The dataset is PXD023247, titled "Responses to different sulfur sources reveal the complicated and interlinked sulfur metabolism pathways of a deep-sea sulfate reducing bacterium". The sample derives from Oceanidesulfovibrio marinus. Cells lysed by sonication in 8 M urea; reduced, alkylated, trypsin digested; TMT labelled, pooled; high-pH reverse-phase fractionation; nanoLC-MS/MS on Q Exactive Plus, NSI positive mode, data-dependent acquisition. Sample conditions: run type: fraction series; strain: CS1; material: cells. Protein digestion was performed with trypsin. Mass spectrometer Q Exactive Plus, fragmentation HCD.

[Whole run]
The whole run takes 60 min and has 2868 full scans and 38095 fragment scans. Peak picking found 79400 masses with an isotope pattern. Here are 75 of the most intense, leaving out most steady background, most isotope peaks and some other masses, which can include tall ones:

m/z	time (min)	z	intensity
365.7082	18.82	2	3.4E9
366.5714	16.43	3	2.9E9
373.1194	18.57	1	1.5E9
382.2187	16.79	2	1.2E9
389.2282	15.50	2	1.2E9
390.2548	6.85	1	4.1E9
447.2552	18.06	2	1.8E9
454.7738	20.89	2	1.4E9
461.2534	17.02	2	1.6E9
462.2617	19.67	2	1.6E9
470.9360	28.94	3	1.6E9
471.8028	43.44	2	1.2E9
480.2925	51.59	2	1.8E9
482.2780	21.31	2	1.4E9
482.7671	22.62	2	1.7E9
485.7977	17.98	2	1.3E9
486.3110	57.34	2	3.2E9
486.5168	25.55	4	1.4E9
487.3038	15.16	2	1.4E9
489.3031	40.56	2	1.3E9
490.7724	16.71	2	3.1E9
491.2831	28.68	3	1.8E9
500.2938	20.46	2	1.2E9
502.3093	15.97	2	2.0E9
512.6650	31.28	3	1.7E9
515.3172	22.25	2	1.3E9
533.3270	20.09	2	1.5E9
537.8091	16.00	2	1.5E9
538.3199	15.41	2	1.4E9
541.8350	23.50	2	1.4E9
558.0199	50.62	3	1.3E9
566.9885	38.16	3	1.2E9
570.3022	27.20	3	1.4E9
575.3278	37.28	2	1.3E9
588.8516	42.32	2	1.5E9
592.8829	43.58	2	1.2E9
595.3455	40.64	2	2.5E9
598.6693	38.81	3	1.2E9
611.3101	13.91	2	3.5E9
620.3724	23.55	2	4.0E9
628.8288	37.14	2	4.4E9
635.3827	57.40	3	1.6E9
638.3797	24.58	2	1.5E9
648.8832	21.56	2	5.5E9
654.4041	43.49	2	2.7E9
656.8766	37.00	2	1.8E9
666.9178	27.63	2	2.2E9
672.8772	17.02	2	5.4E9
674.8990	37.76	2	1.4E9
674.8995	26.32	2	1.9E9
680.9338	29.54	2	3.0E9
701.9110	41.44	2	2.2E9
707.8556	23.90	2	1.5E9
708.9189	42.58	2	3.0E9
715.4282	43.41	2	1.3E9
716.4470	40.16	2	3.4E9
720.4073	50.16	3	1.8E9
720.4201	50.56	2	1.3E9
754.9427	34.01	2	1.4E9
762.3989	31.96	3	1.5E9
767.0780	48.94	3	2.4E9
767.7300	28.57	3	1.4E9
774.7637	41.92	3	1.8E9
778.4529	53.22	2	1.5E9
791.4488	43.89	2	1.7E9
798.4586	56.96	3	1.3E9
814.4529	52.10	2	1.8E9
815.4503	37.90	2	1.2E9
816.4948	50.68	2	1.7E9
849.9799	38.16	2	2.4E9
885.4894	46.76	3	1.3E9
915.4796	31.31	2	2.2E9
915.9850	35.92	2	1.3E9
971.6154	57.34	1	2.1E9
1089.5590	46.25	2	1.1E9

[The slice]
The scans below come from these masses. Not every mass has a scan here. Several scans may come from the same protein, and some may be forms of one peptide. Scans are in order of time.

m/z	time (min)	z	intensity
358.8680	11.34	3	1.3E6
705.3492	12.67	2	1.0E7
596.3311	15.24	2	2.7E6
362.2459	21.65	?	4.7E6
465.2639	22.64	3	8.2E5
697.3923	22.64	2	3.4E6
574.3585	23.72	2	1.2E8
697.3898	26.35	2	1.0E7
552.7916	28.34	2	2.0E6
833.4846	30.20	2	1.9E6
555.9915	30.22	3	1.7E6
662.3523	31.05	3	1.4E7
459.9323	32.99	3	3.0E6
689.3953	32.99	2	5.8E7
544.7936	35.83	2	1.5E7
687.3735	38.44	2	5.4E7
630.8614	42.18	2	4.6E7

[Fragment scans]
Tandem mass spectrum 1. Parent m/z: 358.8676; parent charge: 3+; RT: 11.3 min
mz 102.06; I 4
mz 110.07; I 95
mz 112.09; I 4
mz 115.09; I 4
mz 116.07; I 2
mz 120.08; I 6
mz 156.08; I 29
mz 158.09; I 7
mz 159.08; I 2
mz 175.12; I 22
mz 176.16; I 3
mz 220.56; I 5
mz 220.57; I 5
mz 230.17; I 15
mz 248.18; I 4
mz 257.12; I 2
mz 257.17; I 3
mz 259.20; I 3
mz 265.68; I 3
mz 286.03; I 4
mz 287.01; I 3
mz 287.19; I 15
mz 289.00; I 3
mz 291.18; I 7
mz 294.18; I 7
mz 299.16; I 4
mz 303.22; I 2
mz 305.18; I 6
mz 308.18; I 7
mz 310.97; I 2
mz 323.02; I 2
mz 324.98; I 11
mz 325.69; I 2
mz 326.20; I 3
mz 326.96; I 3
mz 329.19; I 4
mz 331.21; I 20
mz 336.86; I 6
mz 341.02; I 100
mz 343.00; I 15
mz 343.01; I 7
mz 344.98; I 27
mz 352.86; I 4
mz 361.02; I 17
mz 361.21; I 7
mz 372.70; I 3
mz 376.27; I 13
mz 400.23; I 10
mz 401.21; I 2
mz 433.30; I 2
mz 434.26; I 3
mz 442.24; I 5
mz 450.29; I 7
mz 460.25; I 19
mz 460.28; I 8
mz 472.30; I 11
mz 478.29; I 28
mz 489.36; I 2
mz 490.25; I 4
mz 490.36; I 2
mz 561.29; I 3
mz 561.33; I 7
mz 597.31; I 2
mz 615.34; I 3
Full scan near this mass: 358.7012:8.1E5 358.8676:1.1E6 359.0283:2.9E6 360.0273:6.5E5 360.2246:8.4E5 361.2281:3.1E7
Annotation: y1+ 175.12, y3+ 331.21, y4+ 460.25, y5+ 597.31, y5++ 299.16, b2+ 478.29, b3+ 615.34, b3++ 308.18, b4++ 372.70, b5++ 401.21, y1-NH3+ 158.09, y4-H2O+ 442.24, a1+ 303.22, a2+ 450.29, precursor-H2O+++ 352.86, Imm-E 102.06, Imm-H 110.07, Imm-R-NH3 112.09, Imm-F 120.08, tag ion 230.17
Proposed peptide: [TMT6plex]-TFHEGVR
Probability: 98%
Protein: Phage tail protein (E8L03_15360, A0ABX6NI28)

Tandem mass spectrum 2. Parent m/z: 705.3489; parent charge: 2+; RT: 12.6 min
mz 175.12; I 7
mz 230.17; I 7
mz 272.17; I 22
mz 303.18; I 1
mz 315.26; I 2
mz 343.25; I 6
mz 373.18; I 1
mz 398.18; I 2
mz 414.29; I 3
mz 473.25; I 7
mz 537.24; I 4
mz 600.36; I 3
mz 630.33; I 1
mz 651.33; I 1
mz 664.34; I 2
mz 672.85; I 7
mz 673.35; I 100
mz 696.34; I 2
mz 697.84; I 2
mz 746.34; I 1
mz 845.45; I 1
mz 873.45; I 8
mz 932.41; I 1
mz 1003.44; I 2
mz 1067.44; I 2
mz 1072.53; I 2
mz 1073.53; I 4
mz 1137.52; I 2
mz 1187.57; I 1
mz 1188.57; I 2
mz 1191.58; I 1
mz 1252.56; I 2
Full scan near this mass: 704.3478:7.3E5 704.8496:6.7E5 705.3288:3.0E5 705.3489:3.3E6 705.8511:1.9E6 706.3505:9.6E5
Annotation: y1+ 175.12, y2+ 303.18, y4+ 537.24, y10+ 1067.44, b1+ 343.25, b2+ 414.29, b4+ 600.36, b7+ 873.45, y3-NH3+ 373.18, y4-CH4SO+ 473.25, y7-CH4SO+ 746.34, y9-CH4SO+ 932.41, y10-CH4SO+ 1003.44, a1+ 315.26, a7+ 845.45, precursor-CH4SO++ 673.35, precursor-H2O++ 696.34, tag ion 230.17
Proposed peptide: [TMT6plex]-LAGEGTDM[Oxidation]SQR
Probability: 99%
Protein: Tetratricopeptide repeat protein (DQK91_13030, A0A6P1ZIW5)

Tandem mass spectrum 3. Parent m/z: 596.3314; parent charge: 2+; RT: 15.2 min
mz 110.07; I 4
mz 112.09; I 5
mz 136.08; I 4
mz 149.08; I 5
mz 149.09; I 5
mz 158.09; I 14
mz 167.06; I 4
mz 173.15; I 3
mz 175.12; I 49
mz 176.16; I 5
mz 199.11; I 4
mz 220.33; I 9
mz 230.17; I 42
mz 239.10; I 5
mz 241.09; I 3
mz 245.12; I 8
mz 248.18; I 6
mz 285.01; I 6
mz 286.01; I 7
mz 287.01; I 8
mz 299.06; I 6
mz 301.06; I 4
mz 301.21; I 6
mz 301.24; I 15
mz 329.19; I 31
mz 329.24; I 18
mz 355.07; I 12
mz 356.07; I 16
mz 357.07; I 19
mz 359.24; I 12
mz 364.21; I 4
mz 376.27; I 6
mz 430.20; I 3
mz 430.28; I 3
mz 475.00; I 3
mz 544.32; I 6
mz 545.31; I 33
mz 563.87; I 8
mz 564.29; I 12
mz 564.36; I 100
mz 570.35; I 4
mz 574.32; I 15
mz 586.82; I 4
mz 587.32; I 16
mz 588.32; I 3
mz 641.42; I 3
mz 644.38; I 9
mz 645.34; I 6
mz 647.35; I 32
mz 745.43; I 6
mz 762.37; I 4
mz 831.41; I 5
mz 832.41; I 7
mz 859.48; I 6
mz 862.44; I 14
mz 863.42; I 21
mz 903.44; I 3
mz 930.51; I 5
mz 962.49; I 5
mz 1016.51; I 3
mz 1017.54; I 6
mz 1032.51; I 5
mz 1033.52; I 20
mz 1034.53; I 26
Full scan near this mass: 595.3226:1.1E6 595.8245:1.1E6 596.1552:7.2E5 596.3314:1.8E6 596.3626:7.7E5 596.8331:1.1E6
Annotation: y1+ 175.12, y6+ 647.35, y7+ 762.37, y8+ 863.42, b1+ 329.24, b2+ 430.28, b3+ 545.31, b4+ 644.38, b5+ 745.43, b6+ 859.48, b7+ 930.51, b8+ 1017.54, y1-NH3+ 158.09, y2-NH3+ 245.12, y4-NH3+ 430.20, a1+ 301.24, precursor-H2O++ 587.32, Imm-R-NH3 112.09, tag ion 230.17
Proposed peptide: [TMT6plex]-VTDVTNASR
Probability: 99%
Protein: Glycerol kinase (glpK, A0A6P1ZDV8)

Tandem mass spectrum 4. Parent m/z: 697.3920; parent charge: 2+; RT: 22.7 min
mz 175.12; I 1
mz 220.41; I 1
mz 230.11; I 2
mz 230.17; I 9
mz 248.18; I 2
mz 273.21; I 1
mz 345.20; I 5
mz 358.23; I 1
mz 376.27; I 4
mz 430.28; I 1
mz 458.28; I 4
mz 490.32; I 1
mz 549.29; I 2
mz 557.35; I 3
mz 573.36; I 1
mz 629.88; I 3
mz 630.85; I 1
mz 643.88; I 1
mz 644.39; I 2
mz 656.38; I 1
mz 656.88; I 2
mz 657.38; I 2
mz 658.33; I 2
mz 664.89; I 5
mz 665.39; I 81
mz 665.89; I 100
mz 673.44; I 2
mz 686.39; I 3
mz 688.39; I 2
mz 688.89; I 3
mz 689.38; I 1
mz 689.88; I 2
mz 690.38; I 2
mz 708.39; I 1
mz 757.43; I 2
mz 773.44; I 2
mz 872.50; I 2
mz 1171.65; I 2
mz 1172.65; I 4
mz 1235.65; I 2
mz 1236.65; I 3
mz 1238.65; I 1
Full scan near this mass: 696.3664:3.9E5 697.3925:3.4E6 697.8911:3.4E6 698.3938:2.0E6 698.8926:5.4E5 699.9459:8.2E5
Annotation: y1+ 376.27, y2+ 490.32, y4+ 708.39, b1+ 345.20, b2+ 458.28, b3+ 557.35, b4+ 686.39, b5+ 757.43, y3-CH4SO+ 573.36, y4-CH4SO+ 644.39, y4-H2O+ 690.38, y5-CH4SO+ 773.44, y6-CH4SO+ 872.50, a2+ 430.28, precursor-CH4SO++ 665.39, precursor-H2O++ 688.39, tag ion 230.17, precursor-CH4SO++ iso1 665.89, precursor-H2O++ iso1 688.89
Proposed peptide: [TMT6plex]-DIVEAM[Oxidation]NK[TMT6plex]
Probability: 90%
Protein: Glycerol kinase (glpK, A0A6P1ZDV8)

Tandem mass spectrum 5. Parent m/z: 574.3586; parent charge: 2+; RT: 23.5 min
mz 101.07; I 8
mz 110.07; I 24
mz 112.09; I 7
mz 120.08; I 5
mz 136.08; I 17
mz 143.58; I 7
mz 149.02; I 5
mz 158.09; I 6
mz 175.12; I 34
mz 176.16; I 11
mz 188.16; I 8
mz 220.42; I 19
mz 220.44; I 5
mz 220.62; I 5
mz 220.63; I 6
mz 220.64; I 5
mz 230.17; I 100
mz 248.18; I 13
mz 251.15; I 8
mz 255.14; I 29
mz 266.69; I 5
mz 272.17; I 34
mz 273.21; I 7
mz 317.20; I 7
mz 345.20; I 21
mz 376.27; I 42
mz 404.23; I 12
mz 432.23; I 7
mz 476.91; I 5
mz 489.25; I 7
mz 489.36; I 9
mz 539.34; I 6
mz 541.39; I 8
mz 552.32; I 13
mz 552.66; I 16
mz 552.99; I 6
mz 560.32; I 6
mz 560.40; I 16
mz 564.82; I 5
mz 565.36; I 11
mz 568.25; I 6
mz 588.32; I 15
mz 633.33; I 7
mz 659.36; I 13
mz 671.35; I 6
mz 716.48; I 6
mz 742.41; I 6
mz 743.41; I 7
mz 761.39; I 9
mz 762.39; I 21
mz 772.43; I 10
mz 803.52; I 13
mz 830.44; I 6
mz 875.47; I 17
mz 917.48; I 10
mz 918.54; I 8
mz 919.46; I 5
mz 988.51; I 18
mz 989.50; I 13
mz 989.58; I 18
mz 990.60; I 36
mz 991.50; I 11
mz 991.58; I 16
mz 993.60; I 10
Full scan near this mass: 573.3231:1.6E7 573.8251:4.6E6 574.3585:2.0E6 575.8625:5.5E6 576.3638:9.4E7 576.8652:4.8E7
Annotation: y1+ 376.27, y2+ 489.36, y3+ 560.40, y5+ 716.48, y6+ 803.52, b1+ 345.20, b2+ 432.23, b3+ 489.25, b4+ 588.32, b5+ 659.36, b6+ 772.43, a1+ 317.20, a2+ 404.23, a4+ 560.32, precursor-H2O++ 565.36, tag ion 230.17
Proposed peptide: [TMT6plex]-DSGVALK[TMT6plex]
Probability: 99%
Protein: Glycerol kinase (glpK, A0A6P1ZDV8)

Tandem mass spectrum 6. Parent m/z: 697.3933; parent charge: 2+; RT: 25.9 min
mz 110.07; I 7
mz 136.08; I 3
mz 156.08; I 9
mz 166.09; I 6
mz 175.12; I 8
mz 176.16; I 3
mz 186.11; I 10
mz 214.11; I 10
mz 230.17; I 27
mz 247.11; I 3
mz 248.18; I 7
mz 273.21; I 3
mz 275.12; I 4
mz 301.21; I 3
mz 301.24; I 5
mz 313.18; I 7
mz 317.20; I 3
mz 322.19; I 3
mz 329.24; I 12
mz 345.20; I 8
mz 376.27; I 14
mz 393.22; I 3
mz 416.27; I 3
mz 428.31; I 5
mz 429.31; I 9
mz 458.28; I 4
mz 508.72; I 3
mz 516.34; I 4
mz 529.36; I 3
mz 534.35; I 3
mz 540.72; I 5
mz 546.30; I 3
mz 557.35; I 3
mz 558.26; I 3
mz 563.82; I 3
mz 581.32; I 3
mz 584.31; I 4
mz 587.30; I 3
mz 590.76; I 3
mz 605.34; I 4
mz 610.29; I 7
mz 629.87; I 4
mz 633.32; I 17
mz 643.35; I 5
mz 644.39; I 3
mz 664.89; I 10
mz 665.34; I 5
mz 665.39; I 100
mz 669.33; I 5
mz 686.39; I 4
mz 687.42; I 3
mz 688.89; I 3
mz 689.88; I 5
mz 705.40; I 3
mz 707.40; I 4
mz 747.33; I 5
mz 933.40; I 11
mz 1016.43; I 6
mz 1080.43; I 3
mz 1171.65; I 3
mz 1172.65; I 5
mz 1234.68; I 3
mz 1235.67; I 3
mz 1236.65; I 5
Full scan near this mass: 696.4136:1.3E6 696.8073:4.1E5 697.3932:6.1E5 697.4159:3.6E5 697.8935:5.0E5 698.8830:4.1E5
The same precursor as scan 4, but 3 min later. The peaks in common include that scan's b1+, b2+, b3+, b4+ and y1+.
Annotation: y1+ 376.27, b1+ 345.20, b2+ 458.28, b3+ 557.35, b4+ 686.39, y4-CH4SO+ 644.39, a1+ 317.20, a3+ 529.36, precursor-CH4SO++ 665.39, tag ion 230.17
Proposed peptide: [TMT6plex]-DIVEAM[Oxidation]NK[TMT6plex]
Probability: 90%
Protein: Glycerol kinase (glpK, A0A6P1ZDV8)

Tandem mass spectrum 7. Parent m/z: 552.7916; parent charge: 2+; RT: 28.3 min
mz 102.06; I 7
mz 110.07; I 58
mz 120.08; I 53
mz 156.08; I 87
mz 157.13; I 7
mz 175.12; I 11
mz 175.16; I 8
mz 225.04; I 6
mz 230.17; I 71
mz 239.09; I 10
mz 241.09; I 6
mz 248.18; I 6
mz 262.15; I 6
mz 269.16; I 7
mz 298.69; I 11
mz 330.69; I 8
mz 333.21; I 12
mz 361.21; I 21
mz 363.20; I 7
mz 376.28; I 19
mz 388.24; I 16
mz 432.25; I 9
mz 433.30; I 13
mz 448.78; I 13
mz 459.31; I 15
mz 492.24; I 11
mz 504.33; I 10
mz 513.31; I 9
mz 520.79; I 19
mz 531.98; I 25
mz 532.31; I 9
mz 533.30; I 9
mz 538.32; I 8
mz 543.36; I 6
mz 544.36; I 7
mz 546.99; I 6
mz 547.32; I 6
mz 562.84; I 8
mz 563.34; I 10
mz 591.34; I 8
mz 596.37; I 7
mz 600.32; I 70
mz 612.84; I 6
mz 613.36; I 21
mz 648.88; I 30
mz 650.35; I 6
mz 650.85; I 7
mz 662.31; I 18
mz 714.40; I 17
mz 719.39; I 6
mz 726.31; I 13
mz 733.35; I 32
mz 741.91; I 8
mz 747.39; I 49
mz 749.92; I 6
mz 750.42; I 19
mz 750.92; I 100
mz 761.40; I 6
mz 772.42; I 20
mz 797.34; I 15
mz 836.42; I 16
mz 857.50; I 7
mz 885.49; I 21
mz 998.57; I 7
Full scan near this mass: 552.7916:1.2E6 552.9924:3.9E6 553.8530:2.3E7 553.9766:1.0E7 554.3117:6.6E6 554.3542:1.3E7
Annotation: no assignments
Proposed peptide: not identified

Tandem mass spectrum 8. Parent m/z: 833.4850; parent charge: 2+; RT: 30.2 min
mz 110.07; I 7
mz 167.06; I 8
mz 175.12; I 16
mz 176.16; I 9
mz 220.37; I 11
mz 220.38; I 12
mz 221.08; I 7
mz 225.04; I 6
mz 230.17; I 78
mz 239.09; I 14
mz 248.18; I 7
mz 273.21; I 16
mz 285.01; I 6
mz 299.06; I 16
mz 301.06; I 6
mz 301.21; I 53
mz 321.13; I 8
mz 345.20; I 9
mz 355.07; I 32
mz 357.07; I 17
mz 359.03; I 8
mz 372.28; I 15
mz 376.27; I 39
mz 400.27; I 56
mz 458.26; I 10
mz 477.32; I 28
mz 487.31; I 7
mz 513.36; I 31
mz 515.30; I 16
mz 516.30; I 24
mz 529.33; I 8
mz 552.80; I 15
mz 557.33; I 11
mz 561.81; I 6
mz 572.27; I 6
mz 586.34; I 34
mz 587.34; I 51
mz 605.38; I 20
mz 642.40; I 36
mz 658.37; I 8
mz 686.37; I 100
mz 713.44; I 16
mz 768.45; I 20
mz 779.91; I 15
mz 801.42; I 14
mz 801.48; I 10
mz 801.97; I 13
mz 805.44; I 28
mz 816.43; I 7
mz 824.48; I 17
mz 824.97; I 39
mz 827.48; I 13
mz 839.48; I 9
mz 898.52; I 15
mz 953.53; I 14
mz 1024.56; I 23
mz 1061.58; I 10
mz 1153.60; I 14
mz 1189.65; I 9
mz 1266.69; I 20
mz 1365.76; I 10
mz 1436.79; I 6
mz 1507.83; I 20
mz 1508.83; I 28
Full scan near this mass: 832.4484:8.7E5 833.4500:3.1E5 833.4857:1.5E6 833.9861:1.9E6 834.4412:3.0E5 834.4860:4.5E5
Annotation: y1+ 376.27, y2+ 477.32, y3+ 605.38, y4+ 768.45, y5+ 839.48, y6+ 953.53, y7+ 1024.56, y8+ 1153.60, y9+ 1266.69, y10+ 1365.76, b1+ 301.21, b2+ 400.27, b3+ 513.36, b4+ 642.40, b5+ 713.44, b6+ 827.48, b7+ 898.52, b8+ 1061.58, b9+ 1189.65, a1+ 273.21, a2+ 372.28, precursor-H2O++ 824.48, precursor-NH3++ 824.97, tag ion 230.17
Proposed peptide: [TMT6plex]-AVLEANAYQTK[TMT6plex]
Probability: 99%
Protein: Glycerol kinase (glpK, A0A6P1ZDV8)

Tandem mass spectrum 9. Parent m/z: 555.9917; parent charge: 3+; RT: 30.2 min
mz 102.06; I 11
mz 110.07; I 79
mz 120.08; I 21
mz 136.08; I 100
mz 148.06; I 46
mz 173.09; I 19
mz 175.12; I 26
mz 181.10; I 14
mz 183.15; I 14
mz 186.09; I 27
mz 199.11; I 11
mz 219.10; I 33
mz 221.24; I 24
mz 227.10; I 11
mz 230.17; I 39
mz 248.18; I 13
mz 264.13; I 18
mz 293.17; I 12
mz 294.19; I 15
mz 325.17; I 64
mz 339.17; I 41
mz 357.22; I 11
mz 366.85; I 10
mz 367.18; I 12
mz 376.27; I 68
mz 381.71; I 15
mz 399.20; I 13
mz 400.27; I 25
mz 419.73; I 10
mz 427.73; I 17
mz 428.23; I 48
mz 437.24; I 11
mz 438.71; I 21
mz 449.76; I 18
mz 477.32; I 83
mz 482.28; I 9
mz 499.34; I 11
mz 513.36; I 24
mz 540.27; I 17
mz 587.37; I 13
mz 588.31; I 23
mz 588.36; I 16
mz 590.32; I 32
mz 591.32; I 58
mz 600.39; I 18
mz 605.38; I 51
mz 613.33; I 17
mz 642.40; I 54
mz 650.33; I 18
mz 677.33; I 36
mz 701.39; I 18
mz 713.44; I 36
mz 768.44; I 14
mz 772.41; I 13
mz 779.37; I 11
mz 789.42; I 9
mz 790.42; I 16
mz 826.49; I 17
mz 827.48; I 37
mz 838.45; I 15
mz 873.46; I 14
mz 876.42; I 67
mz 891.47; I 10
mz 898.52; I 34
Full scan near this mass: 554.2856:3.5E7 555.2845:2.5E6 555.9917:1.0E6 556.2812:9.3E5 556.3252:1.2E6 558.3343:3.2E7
The same neutral mass as scan 8, at another charge and at about the same time. Shared peaks include that scan's b4+, b5+, b6+, b7+, y1+, y2+, y3+ and y4+.
Annotation: y1+ 376.27, y2+ 477.32, y3+ 605.38, y4+ 768.44, b2+ 400.27, b3+ 513.36, b4+ 642.40, b5+ 713.44, b6+ 827.48, b7+ 898.52, y3-H2O+ 587.37, y3-NH3+ 588.36, y3-H2O++ 294.19, Imm-E 102.06, Imm-Y 136.08, tag ion 230.17
Proposed peptide: [TMT6plex]-AVLEANAYQTK[TMT6plex]
Probability: 99%
Protein: Glycerol kinase (glpK, A0A6P1ZDV8)

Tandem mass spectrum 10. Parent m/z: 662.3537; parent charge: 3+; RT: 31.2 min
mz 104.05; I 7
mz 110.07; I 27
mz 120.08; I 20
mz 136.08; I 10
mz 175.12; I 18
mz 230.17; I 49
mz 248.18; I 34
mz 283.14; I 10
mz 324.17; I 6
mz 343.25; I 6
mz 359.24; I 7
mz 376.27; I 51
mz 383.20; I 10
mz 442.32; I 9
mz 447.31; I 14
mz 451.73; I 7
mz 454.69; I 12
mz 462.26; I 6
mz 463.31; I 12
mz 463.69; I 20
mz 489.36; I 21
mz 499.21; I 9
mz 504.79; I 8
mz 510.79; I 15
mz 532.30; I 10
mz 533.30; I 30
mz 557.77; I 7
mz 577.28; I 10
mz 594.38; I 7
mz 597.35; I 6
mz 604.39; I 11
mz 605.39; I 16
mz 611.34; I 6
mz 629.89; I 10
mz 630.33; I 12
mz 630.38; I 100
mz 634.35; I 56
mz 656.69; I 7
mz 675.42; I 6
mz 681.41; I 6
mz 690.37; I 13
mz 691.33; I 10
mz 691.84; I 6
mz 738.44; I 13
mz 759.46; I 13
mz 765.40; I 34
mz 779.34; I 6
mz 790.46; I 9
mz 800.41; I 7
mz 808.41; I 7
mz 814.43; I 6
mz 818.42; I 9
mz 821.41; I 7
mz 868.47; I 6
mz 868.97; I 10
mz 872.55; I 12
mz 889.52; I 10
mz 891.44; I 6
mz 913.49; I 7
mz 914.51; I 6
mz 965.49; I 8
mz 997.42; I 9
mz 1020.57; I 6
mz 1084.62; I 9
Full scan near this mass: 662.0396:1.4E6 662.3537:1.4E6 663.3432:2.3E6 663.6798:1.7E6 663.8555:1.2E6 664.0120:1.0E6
Annotation: y1+ 376.27, y2+ 447.31, y3+ 594.38, y4+ 681.41, y5+ 738.44, y7++ 462.26, y8+ 1020.57, y8++ 510.79, b7+ 818.42, b8+ 965.49, b7-H2O+ 800.41, Imm-F 120.08, tag ion 230.17
Proposed peptide: [TMT6plex]-AANASSSFPGQGSFAK[TMT6plex]
Probability: 99%
Protein: Flagellar hook protein FlgE (E8L03_18075, A0ABX6NLX4)
Likely interfering peptide: [TMT6plex]-VLYPGLPDHPGHDIAR, charge 3, m/z 662.70; its peaks: y1+ 175.12, y3+ 359.24, b2+ 442.32, b3+ 605.39, b5+ 759.46, y7+ 765.40, b8+ 1084.62

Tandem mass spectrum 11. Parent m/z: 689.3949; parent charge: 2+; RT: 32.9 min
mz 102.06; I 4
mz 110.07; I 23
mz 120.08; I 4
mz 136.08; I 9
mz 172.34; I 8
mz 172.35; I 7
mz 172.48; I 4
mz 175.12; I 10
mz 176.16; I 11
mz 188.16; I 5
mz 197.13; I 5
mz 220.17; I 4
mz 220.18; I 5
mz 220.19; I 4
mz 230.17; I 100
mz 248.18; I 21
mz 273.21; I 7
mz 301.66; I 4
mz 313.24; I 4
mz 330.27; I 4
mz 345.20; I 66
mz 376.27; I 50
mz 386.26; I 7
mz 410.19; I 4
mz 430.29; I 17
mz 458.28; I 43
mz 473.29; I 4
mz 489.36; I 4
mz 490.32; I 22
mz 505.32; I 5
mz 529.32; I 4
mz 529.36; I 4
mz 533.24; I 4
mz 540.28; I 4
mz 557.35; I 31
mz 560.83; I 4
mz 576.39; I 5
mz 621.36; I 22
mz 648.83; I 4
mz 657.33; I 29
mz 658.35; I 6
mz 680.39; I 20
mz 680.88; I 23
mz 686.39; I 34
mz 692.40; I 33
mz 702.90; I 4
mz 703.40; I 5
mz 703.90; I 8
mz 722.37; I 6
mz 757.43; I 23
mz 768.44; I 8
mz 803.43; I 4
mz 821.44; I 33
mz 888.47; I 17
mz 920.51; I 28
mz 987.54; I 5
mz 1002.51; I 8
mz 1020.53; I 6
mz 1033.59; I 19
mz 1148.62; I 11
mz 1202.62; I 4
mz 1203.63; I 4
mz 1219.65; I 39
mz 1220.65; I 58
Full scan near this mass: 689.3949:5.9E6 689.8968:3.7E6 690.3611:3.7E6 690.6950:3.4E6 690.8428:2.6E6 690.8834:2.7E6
Against scan 4, this peptide measures about 15.99 Da lighter. The peaks in common include scan 4's b1+, b2+, b3+, b4+, b5+, y1+ and y2+. Shifted by that mass: scan 4's y4+ to 692.40.
Annotation: y1+ 376.27, y2+ 490.32, y3+ 621.36, y4+ 692.40, y5+ 821.44, y6+ 920.51, y7+ 1033.59, b1+ 345.20, b2+ 458.28, b3+ 557.35, b4+ 686.39, b5+ 757.43, b6+ 888.47, b7+ 1002.51, y2-NH3+ 473.29, y5-H2O+ 803.43, a2+ 430.29, a3+ 529.36, precursor-H2O++ 680.39, precursor-NH3++ 680.88, Imm-E 102.06, tag ion 230.17
Proposed peptide: [TMT6plex]-DIVEAMNK[TMT6plex]
Probability: 99%
Protein: Glycerol kinase (glpK, A0A6P1ZDV8)

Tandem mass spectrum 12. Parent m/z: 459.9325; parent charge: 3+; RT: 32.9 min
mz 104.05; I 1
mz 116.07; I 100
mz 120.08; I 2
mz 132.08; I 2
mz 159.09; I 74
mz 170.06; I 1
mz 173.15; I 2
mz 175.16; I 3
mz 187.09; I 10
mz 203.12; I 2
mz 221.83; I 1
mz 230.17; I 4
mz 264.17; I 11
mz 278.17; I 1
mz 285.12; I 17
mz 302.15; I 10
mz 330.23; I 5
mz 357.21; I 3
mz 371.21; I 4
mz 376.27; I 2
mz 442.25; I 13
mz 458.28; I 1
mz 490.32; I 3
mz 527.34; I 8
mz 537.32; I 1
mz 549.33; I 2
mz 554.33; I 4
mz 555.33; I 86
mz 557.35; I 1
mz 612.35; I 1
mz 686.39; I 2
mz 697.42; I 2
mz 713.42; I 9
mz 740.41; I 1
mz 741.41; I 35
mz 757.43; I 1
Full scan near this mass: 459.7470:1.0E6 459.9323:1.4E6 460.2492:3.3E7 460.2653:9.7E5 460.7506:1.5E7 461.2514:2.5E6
Same neutral mass as scan 11, at another charge and at about the same time. Shared peaks include that scan's b2+, b3+, b4+, b5+, y1+ and y2+.
Annotation: y1+ 376.27, y2+ 490.32, b2+ 458.28, b3+ 557.35, b4+ 686.39, b5+ 757.43, Imm-M 104.05, tag ion 230.17
Proposed peptide: [TMT6plex]-DIVEAMNK[TMT6plex]
Probability: 90%
Protein: Glycerol kinase (glpK, A0A6P1ZDV8)

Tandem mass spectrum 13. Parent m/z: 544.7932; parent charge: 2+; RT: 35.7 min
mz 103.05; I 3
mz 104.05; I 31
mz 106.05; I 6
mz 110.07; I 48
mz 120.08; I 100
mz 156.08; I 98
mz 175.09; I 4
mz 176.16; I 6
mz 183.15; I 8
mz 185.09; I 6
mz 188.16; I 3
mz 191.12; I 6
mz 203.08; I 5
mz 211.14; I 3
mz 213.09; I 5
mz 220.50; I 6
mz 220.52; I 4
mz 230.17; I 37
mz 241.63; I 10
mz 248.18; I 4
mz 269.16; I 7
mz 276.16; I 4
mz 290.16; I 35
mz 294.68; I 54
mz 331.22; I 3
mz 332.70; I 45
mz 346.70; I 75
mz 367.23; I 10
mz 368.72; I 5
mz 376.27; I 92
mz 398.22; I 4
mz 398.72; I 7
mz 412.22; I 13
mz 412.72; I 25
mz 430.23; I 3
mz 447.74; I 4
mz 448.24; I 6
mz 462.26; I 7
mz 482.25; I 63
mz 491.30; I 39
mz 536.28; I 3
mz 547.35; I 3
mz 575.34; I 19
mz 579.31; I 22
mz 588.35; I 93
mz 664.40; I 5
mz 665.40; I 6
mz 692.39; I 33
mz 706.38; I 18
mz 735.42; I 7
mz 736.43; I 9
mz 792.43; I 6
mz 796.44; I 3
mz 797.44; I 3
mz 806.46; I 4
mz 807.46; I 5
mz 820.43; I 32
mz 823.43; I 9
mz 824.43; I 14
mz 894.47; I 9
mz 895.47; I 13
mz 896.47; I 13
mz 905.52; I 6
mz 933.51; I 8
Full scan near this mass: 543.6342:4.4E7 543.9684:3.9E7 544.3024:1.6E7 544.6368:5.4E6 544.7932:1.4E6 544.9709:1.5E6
Annotation: y1+ 156.08, y2+ 269.16, b1+ 331.22, b2+ 462.26, b3+ 575.34, b4+ 706.38, b5+ 820.43, b6+ 933.51, a3+ 547.35, a5+ 792.43, a6+ 905.52, precursor-NH3++ 536.28, Imm-M 104.05, Imm-H 110.07, tag ion 230.17
Proposed peptide: [TMT6plex]-TMLMNLH
Probability: 98%
Protein: Glycerol kinase (glpK, A0A6P1ZDV8)

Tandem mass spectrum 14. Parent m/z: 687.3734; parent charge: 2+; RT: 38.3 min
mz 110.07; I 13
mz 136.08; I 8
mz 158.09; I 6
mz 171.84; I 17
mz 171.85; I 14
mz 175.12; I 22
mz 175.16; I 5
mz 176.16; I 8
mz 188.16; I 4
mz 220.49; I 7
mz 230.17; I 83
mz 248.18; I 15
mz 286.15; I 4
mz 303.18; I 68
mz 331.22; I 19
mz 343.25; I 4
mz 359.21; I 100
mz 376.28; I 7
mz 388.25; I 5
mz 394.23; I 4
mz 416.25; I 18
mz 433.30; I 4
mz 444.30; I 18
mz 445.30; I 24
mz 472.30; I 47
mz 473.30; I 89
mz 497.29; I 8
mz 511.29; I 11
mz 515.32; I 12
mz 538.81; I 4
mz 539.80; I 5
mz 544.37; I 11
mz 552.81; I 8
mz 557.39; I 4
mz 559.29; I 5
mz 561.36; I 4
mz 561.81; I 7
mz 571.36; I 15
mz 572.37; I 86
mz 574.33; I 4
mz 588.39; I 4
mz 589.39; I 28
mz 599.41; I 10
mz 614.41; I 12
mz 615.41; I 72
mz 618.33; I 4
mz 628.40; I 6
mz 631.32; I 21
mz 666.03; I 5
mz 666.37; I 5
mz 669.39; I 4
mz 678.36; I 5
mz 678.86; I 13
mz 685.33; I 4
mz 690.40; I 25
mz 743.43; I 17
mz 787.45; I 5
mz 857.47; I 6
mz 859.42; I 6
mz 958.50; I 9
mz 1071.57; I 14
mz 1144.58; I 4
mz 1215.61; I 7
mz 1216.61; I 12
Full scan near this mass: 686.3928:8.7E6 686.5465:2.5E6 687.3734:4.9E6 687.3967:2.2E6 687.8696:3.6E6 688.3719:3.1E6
Annotation: y1+ 175.12, y3+ 303.18, y6+ 631.32, y8+ 859.42, y9+ 958.50, b1+ 416.25, b2+ 515.32, b3+ 628.40, b4+ 743.43, b5+ 857.47, b7+ 1071.57, y1-NH3+ 158.09, y3-NH3+ 286.15, a1+ 388.25, precursor-H2O++ 678.36, precursor-NH3++ 678.86, tag ion 230.17
Proposed peptide: [TMT6plex]-WVLDNVDGAR
Probability: 99%
Protein: Glycerol kinase (glpK, A0A6P1ZDV8)

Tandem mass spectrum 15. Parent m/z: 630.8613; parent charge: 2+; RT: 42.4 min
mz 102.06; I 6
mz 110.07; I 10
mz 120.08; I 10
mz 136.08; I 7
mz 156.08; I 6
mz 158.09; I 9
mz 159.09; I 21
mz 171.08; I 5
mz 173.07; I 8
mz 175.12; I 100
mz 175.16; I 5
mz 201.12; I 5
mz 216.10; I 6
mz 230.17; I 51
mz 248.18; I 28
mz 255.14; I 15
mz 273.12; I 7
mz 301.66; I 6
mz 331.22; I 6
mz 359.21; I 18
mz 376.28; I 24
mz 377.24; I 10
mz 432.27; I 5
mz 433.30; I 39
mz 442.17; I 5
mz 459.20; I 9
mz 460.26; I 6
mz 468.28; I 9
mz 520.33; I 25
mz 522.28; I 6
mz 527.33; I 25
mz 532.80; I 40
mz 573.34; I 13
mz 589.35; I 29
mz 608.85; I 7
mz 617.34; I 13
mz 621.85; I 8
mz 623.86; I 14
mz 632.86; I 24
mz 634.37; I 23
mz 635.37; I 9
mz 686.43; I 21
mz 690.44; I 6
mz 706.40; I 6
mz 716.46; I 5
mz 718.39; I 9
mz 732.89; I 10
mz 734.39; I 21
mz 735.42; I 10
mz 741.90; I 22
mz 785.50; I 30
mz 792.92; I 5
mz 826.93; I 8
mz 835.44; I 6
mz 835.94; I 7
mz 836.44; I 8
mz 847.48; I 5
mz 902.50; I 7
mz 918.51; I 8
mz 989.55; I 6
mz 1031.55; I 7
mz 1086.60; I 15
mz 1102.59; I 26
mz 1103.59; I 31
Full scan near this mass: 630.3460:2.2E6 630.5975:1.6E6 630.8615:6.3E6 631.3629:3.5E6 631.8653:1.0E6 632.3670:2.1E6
Annotation: y1+ 175.12, y7+ 902.50, b1+ 359.21, b2+ 460.26, b3+ 573.34, b4+ 686.43, b5+ 785.50, b7+ 1086.60, y1-NH3+ 158.09, y2-NH3+ 273.12, y3-NH3+ 459.20, a1+ 331.22, a2+ 432.27, precursor-H2O++ 621.85, Imm-E 102.06, Imm-W 159.09, tag ion 230.17
Proposed peptide: [TMT6plex]-ETLLVWDR
Probability: 99%
Protein: Glycerol kinase (glpK, A0A6P1ZDV8)

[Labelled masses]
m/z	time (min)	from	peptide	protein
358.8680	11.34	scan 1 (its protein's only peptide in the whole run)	[TMT6plex]-TFHEGVR	Phage tail protein (A0ABX6NI28) (rests on one peptide)
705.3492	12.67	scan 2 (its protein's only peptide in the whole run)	[TMT6plex]-LAGEGTDM[Oxidation]SQR	Tetratricopeptide repeat protein (A0A6P1ZIW5) (rests on one peptide)
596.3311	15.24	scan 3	[TMT6plex]-VTDVTNASR	glpK
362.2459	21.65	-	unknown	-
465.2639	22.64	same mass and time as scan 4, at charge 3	[TMT6plex]-DIVEAM[Oxidation]NK[TMT6plex]	glpK
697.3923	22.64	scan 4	[TMT6plex]-DIVEAM[Oxidation]NK[TMT6plex]	glpK
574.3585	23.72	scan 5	[TMT6plex]-DSGVALK[TMT6plex]	glpK
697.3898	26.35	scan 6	[TMT6plex]-DIVEAM[Oxidation]NK[TMT6plex]	glpK
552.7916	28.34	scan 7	unknown	-
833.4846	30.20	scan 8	[TMT6plex]-AVLEANAYQTK[TMT6plex]	glpK
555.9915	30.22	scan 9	[TMT6plex]-AVLEANAYQTK[TMT6plex]	glpK
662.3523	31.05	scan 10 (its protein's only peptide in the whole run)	[TMT6plex]-AANASSSFPGQGSFAK[TMT6plex]	Flagellar hook protein FlgE (A0ABX6NLX4) (rests on one peptide)
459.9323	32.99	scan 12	[TMT6plex]-DIVEAMNK[TMT6plex]	glpK
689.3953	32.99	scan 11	[TMT6plex]-DIVEAMNK[TMT6plex]	glpK
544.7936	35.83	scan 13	[TMT6plex]-TMLMNLH	glpK
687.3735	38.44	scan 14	[TMT6plex]-WVLDNVDGAR	glpK
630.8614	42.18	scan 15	[TMT6plex]-ETLLVWDR	glpK

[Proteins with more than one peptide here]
- Scans 3, 4, 5, 6, 8, 9, 11, 12, 13, 14 and 15: 7 peptides of Glycerol kinase (glpK, A0A6P1ZDV8). These scans cover residues 83-90, 142-151, 182-197 and 384-409 of its 503 residues.